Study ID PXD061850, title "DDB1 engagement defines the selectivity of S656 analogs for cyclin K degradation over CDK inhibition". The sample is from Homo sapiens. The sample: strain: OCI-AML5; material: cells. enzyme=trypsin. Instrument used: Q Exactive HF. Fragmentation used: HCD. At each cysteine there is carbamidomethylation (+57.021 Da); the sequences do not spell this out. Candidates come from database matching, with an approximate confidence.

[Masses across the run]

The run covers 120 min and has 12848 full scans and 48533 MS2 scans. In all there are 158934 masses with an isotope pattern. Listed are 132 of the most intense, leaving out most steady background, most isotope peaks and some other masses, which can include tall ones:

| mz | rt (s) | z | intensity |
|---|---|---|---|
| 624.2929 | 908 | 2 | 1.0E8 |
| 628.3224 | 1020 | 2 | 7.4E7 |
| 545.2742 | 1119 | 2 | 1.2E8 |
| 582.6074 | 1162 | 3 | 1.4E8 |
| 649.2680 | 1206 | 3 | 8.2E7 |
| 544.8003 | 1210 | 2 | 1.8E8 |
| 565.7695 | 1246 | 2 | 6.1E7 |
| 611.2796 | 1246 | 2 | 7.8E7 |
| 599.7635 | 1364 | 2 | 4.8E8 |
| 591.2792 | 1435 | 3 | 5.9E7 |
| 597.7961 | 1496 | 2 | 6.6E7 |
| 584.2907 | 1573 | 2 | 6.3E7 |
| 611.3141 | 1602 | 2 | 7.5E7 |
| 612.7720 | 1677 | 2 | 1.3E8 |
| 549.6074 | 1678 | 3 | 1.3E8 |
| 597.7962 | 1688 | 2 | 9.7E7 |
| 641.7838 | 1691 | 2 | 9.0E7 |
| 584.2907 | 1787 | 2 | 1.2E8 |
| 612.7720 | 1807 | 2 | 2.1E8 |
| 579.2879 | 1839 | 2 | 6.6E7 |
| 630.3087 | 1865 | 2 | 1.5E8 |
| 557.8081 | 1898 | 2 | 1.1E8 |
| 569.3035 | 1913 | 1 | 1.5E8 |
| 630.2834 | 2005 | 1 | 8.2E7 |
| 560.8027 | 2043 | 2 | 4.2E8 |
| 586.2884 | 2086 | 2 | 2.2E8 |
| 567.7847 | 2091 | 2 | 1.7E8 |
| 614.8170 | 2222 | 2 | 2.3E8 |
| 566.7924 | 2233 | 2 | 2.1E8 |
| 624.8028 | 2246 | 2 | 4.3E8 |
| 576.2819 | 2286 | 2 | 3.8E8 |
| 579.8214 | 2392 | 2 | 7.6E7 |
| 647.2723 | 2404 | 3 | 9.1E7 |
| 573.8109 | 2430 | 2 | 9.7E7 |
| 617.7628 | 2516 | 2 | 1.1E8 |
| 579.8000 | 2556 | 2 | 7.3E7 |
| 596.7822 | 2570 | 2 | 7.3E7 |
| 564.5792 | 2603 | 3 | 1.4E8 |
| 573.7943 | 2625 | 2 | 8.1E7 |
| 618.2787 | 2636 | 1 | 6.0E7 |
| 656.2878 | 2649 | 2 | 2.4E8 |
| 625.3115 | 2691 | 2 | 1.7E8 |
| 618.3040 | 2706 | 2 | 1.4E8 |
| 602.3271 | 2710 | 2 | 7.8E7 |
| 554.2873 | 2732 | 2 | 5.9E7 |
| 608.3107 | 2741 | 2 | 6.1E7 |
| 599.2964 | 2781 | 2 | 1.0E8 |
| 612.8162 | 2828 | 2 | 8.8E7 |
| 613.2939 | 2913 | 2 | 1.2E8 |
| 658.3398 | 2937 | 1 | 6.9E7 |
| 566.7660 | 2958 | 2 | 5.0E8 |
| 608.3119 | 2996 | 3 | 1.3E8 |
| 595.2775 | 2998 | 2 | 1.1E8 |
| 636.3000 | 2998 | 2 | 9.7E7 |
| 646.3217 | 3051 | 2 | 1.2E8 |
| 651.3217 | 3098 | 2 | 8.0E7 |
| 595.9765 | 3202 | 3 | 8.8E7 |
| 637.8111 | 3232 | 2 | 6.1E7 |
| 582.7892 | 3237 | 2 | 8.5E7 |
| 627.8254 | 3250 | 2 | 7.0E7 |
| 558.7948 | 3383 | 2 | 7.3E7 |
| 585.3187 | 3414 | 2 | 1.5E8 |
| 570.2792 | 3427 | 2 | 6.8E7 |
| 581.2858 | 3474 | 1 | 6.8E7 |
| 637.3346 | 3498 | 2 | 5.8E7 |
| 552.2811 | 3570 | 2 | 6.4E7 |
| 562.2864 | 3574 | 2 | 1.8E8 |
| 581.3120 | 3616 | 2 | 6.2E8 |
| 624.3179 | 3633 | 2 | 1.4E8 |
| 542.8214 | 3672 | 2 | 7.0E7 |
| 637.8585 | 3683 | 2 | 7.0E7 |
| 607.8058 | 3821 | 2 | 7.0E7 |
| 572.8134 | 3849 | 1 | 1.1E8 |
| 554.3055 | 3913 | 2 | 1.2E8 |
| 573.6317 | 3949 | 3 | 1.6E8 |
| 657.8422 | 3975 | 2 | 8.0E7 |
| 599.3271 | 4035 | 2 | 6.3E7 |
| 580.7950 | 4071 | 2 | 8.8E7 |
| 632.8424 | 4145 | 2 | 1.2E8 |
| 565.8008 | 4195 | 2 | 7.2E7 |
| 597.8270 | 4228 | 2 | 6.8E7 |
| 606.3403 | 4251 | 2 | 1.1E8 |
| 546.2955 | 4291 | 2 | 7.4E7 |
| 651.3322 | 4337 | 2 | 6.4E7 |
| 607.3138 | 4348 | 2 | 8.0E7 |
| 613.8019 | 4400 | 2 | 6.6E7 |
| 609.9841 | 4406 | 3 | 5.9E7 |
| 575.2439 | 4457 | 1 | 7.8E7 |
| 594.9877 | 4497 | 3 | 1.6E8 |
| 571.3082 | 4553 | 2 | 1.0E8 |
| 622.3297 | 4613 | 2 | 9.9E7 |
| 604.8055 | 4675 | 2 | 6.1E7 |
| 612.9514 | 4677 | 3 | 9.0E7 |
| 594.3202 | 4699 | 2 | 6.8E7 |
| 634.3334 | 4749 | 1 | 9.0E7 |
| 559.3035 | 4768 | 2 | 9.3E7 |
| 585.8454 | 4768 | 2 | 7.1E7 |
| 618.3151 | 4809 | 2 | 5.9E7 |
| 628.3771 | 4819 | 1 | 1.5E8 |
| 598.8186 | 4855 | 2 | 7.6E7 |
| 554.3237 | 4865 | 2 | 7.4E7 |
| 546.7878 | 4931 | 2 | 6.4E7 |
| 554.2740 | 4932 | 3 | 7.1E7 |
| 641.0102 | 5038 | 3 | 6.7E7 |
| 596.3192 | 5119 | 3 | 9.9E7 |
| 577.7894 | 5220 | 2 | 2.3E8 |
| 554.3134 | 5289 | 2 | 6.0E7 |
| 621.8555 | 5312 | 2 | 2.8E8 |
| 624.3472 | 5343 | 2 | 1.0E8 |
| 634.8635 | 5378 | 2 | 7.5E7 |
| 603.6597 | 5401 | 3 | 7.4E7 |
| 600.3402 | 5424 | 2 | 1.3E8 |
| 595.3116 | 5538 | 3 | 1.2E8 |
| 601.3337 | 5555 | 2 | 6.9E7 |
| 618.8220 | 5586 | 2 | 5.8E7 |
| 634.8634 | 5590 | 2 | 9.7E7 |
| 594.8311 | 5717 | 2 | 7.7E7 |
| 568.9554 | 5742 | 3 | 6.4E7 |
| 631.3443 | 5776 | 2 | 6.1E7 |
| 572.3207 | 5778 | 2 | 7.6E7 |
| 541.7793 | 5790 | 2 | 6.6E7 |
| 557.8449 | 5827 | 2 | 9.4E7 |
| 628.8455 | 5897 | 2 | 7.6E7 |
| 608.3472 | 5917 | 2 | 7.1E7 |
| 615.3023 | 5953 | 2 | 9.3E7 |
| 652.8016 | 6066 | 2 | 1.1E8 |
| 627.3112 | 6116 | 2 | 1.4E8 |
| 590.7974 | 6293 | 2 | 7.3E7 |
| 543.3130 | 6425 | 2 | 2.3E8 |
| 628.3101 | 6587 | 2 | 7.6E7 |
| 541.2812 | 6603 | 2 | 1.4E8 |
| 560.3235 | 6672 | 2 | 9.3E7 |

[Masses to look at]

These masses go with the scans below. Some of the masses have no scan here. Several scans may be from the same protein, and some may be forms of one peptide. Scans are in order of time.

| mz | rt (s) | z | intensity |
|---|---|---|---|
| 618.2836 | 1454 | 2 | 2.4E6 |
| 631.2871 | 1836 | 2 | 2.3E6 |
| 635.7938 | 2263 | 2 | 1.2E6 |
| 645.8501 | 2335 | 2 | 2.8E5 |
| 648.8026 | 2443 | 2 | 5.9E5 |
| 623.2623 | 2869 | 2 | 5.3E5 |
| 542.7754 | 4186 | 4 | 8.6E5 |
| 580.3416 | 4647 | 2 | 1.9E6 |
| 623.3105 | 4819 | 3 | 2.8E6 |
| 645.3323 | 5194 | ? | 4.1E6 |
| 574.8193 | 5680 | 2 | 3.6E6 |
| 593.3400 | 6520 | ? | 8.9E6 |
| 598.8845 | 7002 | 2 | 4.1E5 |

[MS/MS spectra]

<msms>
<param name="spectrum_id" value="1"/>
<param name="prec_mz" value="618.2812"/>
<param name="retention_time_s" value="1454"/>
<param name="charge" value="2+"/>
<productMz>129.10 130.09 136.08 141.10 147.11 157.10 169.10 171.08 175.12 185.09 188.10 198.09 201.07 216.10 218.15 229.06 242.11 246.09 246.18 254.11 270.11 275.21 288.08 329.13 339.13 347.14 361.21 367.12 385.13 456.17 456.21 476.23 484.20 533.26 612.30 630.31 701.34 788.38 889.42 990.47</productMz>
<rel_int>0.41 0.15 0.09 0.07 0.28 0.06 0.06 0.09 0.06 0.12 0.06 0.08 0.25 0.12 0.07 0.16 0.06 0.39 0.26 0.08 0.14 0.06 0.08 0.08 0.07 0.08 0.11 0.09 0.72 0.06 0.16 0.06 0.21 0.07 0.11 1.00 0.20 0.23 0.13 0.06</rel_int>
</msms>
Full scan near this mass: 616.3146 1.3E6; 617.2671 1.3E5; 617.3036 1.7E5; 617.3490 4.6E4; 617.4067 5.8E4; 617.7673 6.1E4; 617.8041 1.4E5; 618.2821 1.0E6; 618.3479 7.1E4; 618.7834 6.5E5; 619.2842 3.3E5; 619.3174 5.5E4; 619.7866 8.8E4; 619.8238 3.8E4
Best match: MNTTSAPGDDVK [99%]
Matched peaks: [(630.31, "y6"), (385.13, "internal PGDD"), (129.10, "y1-H2O"), (246.09, "b2"), (147.11, "y1"), (246.18, "y2"), (788.38, "y8"), (484.20, "internal PGDDV"), (701.34, "y7"), (229.06, "b2-NH3"), (130.09, "y1-NH3"), (270.11, "internal PGD"), (889.42, "y9"), (216.10, "internal NT"), (361.21, "y3"), (612.30, "y6-H2O"), (329.13, "b3-H2O"), (288.08, "internal GDD"), (347.14, "b3"), (198.09, "internal NT-H2O"), (141.10, "internal AP-CO"), (533.26, "y5"), (990.47, "y10"), (188.10, "internal NT-CO"), (476.23, "y4"), (169.10, "internal AP")]

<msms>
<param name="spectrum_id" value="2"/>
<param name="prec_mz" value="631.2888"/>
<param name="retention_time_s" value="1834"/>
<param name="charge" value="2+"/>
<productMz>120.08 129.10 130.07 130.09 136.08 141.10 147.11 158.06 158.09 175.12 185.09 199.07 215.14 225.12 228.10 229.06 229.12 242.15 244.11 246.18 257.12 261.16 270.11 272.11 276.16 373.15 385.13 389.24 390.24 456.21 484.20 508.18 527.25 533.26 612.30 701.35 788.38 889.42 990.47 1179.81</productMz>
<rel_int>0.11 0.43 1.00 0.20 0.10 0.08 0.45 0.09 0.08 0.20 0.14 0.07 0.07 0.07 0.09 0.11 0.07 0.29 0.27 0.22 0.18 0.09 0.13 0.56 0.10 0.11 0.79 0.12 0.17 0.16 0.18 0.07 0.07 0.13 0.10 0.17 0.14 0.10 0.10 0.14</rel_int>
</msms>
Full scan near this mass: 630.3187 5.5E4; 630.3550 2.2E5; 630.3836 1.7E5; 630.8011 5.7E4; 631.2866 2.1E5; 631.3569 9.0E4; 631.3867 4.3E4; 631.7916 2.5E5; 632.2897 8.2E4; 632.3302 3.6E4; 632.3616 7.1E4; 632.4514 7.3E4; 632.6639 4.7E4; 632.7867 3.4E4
Against scan 1, the neutral mass is about 26.02 Da heavier. The peaks in common include scan 1's y1, y2, y5, y7, y8, y9 and y10. Shifted by that mass: scan 1's b2 to 272.11, b3 to 373.15.
Best match: (+26)-MNTTSAPGDDVK [90%]
Matched peaks: [(130.07, "a1"), (385.13, "internal PGDD"), (272.11, "b2"), (147.11, "y1"), (129.10, "y1-H2O"), (244.11, "a2"), (246.18, "y2"), (130.09, "y1-NH3"), (484.20, "internal PGDDV"), (701.35, "y7"), (788.38, "y8"), (270.11, "internal PGD"), (533.26, "y5"), (373.15, "b3"), (990.47, "y10"), (612.30, "y6-H2O"), (889.42, "y9"), (158.06, "b1")]

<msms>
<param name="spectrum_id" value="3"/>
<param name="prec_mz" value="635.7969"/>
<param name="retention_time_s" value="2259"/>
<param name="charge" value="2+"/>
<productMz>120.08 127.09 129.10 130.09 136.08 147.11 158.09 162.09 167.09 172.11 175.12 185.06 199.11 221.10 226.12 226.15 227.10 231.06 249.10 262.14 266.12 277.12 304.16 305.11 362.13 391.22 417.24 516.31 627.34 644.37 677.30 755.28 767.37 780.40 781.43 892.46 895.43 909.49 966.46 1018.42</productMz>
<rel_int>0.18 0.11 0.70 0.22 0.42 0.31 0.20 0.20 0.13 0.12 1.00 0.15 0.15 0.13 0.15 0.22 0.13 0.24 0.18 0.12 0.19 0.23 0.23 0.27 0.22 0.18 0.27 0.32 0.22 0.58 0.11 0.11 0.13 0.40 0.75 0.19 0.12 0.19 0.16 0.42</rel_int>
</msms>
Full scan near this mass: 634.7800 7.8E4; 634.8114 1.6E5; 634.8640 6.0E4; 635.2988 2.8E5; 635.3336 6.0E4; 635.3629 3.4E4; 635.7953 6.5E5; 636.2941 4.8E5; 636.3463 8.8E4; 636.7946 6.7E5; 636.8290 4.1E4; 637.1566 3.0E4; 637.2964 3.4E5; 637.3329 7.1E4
Best match: DDMQHQVLER [99%]
Matched peaks: [(175.12, "y1"), (781.43, "y6"), (644.37, "y5"), (516.31, "y4"), (417.24, "y3"), (231.06, "b2"), (304.16, "y2"), (627.34, "y5-NH3"), (158.09, "y1-NH3"), (266.12, "internal QH"), (909.49, "y7"), (892.46, "y7-NH3"), (391.22, "y6²⁺"), (755.28, "b6")]

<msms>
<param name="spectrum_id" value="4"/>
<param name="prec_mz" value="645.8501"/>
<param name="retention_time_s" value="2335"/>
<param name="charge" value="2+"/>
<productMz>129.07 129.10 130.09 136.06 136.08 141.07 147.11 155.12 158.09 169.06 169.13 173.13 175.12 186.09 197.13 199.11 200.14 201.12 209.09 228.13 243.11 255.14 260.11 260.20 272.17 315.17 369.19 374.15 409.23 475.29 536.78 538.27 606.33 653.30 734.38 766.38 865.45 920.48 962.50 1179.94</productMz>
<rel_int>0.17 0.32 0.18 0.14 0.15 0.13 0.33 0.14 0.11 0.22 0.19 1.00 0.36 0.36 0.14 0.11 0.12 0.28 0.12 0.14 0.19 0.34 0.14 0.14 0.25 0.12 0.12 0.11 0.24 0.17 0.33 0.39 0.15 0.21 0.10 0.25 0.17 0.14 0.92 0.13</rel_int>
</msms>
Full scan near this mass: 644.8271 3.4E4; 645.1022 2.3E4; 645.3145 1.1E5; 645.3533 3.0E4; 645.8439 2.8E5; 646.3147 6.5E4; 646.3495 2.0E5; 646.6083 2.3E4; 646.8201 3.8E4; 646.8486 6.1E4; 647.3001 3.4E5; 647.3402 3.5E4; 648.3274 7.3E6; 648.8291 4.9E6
Best match: TVQPVLDEHPR [90%]
Matched peaks: [(173.13, "a2"), (962.50, "y8"), (538.27, "y4"), (175.12, "y1"), (255.14, "y2-NH3"), (536.78, "y9-H2O²⁺"), (201.12, "b2"), (272.17, "y2"), (766.38, "y6"), (409.23, "y3"), (653.30, "y5"), (169.13, "internal PV-CO"), (865.45, "y7"), (228.13, "internal VQ"), (197.13, "internal PV"), (200.14, "internal VQ-CO"), (158.09, "y1-NH3")]

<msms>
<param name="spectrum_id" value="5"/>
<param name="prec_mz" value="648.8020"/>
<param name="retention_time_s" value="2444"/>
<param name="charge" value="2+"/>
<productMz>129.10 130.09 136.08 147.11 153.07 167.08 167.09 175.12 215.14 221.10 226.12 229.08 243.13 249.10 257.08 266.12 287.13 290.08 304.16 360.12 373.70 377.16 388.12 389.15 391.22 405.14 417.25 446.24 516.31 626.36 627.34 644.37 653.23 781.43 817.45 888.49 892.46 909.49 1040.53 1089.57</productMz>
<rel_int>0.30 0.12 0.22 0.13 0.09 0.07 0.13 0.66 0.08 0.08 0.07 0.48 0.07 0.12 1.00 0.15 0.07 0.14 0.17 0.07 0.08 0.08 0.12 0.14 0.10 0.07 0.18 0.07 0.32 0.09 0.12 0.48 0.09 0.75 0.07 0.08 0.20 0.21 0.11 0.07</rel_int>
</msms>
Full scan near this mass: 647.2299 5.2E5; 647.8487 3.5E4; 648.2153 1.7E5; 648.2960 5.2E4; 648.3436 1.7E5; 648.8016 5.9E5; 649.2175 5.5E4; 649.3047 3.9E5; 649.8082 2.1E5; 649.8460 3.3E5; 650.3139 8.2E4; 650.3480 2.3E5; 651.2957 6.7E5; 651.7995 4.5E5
Against scan 3, the neutral mass is about 26.01 Da heavier. The peaks in common include scan 3's y1, y2, y3, y4, y5, y6, y6²⁺ and y7. Moved by the same mass: scan 3's b2 to 257.08.
Best match: (+26)-DDMQHQVLER [90%]
Matched peaks: [(257.08, "b2"), (781.43, "y6"), (175.12, "y1"), (229.08, "a2"), (644.37, "y5"), (516.31, "y4"), (909.49, "y7"), (892.46, "y7-NH3"), (417.25, "y3"), (304.16, "y2"), (266.12, "internal QH"), (627.34, "y5-NH3"), (388.12, "b3"), (1040.53, "y8"), (391.22, "y6²⁺"), (626.36, "y5-H2O"), (653.23, "b5"), (215.14, "internal LE-CO"), (243.13, "internal LE"), (446.24, "y7-H2O²⁺"), (287.13, "y2-NH3"), (360.12, "a3")]

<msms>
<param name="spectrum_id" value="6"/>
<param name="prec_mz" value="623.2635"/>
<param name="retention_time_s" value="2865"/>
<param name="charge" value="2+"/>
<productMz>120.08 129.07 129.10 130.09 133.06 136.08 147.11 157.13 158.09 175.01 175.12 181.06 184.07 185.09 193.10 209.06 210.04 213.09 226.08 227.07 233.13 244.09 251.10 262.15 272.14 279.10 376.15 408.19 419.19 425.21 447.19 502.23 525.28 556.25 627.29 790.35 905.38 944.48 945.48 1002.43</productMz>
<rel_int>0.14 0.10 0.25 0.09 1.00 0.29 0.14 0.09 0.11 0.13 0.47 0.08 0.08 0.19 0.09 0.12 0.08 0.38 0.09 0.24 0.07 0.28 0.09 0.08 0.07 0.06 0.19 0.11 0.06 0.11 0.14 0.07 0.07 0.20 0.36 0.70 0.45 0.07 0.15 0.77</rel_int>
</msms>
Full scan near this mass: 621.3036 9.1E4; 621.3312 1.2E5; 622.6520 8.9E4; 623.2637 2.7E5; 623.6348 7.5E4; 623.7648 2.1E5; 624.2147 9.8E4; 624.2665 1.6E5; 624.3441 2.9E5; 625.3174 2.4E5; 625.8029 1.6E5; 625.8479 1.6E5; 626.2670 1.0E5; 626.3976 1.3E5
Best match: DQPDYAMYSR [99%]
Matched peaks: [(1002.43, "y8"), (790.35, "y6"), (175.12, "y1"), (905.38, "y7"), (213.09, "internal PD"), (627.29, "y5"), (136.08, "imm. Y"), (244.09, "b2"), (227.07, "b2-NH3"), (556.25, "y4"), (185.09, "internal PD-CO"), (376.15, "internal PDY"), (447.19, "internal PDYA"), (158.09, "y1-NH3"), (408.19, "y3-NH3"), (425.21, "y3"), (226.08, "b2-H2O"), (251.10, "internal YS"), (262.15, "y2"), (279.10, "internal DY")]

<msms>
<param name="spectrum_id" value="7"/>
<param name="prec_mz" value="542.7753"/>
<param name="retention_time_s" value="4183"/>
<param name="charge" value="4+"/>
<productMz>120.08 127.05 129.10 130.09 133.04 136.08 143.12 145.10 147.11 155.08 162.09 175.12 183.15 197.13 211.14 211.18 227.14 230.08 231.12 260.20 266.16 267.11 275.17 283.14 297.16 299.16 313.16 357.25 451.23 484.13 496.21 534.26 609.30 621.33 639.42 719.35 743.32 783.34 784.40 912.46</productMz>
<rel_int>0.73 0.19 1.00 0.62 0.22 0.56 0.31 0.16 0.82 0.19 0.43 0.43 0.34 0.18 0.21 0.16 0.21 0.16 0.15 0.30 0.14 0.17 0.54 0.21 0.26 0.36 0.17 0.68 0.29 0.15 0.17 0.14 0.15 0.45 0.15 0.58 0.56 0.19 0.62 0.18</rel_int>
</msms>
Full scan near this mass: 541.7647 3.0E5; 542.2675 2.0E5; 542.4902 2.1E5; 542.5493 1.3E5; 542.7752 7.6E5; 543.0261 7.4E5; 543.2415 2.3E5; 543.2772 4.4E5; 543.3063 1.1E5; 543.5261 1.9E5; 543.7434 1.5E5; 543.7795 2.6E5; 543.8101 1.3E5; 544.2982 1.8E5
Best match: KHEFMSDTNLSEHAAIPLK [60%]
Matched peaks: [(129.10, "y1-H2O"), (147.11, "y1"), (120.08, "imm. F"), (357.25, "y3"), (130.09, "y1-NH3"), (743.32, "b6-NH3"), (260.20, "y2"), (266.16, "b2")]

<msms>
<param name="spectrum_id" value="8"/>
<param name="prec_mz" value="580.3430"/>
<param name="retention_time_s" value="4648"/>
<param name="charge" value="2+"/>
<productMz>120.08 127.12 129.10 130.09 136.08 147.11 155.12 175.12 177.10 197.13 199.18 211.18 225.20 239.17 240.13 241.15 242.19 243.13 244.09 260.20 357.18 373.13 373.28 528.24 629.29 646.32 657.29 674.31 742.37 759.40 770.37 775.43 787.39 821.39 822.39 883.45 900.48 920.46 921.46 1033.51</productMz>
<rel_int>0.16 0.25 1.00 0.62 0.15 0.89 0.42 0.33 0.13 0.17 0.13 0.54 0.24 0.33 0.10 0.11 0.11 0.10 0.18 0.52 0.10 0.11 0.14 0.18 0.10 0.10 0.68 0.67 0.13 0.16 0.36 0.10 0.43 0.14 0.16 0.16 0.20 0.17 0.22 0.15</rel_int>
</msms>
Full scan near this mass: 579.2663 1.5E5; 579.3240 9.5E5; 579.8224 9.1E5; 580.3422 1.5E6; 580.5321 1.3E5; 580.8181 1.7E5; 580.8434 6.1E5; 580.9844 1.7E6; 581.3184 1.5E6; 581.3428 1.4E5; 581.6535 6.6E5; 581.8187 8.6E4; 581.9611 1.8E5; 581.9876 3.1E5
Best match: (+26)-KFENEIILK [85%]
Matched peaks: [(129.10, "y1-H2O"), (147.11, "y1"), (657.29, "b5-NH3"), (674.31, "b5"), (130.09, "y1-NH3"), (260.20, "y2"), (787.39, "b6"), (155.12, "b1"), (770.37, "b6-NH3"), (127.12, "a1"), (900.48, "b7"), (244.09, "internal EN"), (528.24, "b4-NH3"), (120.08, "imm. F"), (883.45, "b7-NH3"), (759.40, "a6"), (373.28, "y3"), (242.19, "y2-H2O"), (373.13, "internal ENE"), (357.18, "internal NEI"), (646.32, "a5"), (243.13, "internal EI")]

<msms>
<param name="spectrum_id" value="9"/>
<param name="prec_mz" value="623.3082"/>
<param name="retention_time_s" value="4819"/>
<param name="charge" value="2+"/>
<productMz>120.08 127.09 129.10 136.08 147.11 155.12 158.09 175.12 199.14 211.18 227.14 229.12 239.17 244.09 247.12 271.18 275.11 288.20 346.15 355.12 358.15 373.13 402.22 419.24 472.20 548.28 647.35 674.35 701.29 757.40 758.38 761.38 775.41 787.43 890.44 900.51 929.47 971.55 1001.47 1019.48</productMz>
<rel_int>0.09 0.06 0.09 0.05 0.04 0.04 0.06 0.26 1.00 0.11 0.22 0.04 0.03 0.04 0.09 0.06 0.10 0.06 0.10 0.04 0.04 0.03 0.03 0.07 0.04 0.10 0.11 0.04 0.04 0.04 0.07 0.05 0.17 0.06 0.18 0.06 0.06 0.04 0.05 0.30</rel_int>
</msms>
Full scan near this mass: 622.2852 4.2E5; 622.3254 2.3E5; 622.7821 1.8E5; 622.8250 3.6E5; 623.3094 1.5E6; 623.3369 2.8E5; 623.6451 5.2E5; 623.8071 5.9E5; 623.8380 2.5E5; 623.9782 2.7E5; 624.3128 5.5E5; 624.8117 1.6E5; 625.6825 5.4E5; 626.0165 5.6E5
Best match: (+26)-SLEDQVEMLR [75%]
Matched peaks: [(199.14, "a2"), (1019.48, "y8"), (175.12, "y1"), (227.14, "b2"), (890.44, "y7"), (775.41, "y6"), (647.35, "y5"), (548.28, "y4"), (419.24, "y3"), (758.38, "y6-NH3"), (271.18, "y2-NH3"), (158.09, "y1-NH3"), (288.20, "y2"), (1001.47, "y8-H2O"), (244.09, "internal DQ"), (229.12, "internal VE"), (355.12, "internal EDQ-H2O"), (757.40, "y6-H2O"), (472.20, "internal EDQV"), (402.22, "y3-NH3"), (373.13, "internal EDQ")]

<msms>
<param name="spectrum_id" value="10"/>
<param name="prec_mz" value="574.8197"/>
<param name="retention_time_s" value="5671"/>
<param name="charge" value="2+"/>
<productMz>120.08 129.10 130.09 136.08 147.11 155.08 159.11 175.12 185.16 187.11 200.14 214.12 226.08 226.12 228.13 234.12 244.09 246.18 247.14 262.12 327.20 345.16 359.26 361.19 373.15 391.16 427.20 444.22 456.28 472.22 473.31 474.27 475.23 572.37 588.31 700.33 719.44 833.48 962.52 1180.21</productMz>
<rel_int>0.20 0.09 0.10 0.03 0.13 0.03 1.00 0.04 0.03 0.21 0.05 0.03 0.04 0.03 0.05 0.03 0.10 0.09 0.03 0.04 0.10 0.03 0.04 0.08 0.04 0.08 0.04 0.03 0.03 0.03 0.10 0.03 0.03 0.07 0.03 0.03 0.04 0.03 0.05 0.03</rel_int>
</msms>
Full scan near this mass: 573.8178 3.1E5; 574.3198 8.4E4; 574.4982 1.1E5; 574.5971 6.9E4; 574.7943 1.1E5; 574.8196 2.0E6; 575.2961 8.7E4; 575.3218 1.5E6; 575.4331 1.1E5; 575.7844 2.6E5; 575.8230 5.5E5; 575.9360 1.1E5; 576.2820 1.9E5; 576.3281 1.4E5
Best match: SVENFVNLVK [99%]
Matched peaks: [(159.11, "a2"), (187.11, "b2"), (120.08, "imm. F"), (147.11, "y1"), (473.31, "y4"), (130.09, "y1-NH3"), (244.09, "internal EN"), (327.20, "internal VNL"), (129.10, "y1-H2O"), (246.18, "y2"), (391.16, "internal ENF"), (361.19, "internal NFV"), (572.37, "y5"), (962.52, "y8"), (200.14, "internal NL-CO"), (228.13, "internal NL"), (226.08, "internal EN-H2O"), (719.44, "y6"), (373.15, "internal ENF-H2O"), (262.12, "internal NF"), (359.26, "y3"), (475.23, "internal NFVN"), (214.12, "internal VN"), (456.28, "y4-NH3"), (234.12, "internal NF-CO"), (833.48, "y7"), (474.27, "internal FVNL"), (247.14, "internal FV")]

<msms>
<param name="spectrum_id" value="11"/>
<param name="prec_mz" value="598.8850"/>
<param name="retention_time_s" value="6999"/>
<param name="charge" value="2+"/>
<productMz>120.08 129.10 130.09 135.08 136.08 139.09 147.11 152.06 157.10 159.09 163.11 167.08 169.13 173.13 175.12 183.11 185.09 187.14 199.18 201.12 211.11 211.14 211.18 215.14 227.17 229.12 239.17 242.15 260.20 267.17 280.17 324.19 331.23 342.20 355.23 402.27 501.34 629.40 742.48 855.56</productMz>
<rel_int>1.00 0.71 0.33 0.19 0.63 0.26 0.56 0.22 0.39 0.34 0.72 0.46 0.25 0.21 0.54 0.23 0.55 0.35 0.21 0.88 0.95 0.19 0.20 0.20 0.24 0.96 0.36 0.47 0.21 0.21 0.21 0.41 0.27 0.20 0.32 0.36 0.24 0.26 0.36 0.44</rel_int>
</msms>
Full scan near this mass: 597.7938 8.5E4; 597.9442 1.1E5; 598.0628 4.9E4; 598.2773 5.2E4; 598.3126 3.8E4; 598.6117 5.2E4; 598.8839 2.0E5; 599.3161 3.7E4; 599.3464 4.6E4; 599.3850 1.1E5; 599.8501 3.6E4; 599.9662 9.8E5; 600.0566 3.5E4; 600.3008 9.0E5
Best match: (+26)-TTILLQVAALK [85%]
Matched peaks: [(229.12, "b2"), (211.11, "b2-H2O"), (201.12, "a2"), (129.10, "y1-H2O"), (147.11, "y1"), (242.15, "internal LQ"), (855.56, "y8"), (324.19, "b3-H2O"), (742.48, "y7"), (402.27, "y4"), (187.14, "internal TI-CO"), (130.09, "y1-NH3"), (355.23, "internal LLQ"), (331.23, "y3"), (629.40, "y6"), (501.34, "y5"), (227.17, "internal IL"), (199.18, "internal IL-CO"), (260.20, "y2"), (342.20, "b3"), (215.14, "internal TI")]

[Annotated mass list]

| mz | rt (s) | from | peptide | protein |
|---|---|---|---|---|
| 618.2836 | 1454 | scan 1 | MNTTSAPGDDVK | DOCK2 |
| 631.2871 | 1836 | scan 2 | (+26)-MNTTSAPGDDVK | DOCK2 |
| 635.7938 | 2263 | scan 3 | DDMQHQVLER | DOCK2 |
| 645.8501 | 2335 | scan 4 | TVQPVLDEHPR | DOCK2 |
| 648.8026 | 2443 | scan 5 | (+26)-DDMQHQVLER | DOCK2 |
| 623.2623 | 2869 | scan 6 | DQPDYAMYSR | DOCK2 |
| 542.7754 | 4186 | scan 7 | KHEFMSDTNLSEHAAIPLK (uncertain) | DOCK2, if the peptide is right |
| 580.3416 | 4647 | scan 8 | (+26)-KFENEIILK | DOCK2 |
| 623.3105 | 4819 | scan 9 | (+26)-SLEDQVEMLR (uncertain) | PRKCSH, if the peptide is right |
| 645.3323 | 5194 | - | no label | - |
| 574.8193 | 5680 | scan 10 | SVENFVNLVK | DOCK2 |
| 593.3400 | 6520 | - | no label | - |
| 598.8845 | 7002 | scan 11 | (+26)-TTILLQVAALK | DOCK2 |

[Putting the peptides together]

- Scans 1, 2, 3, 4, 5, 6, 8, 10 and 11: 7 peptides of Dedicator of cytokinesis protein 2 (DOCK2, Q92608). These scans cover residues 205-214, 787-797, 873-882, 1127-1135, 1170-1179, 1388-1399 and 1410-1420 of its 1830 residues. Scan 7 may belong here too.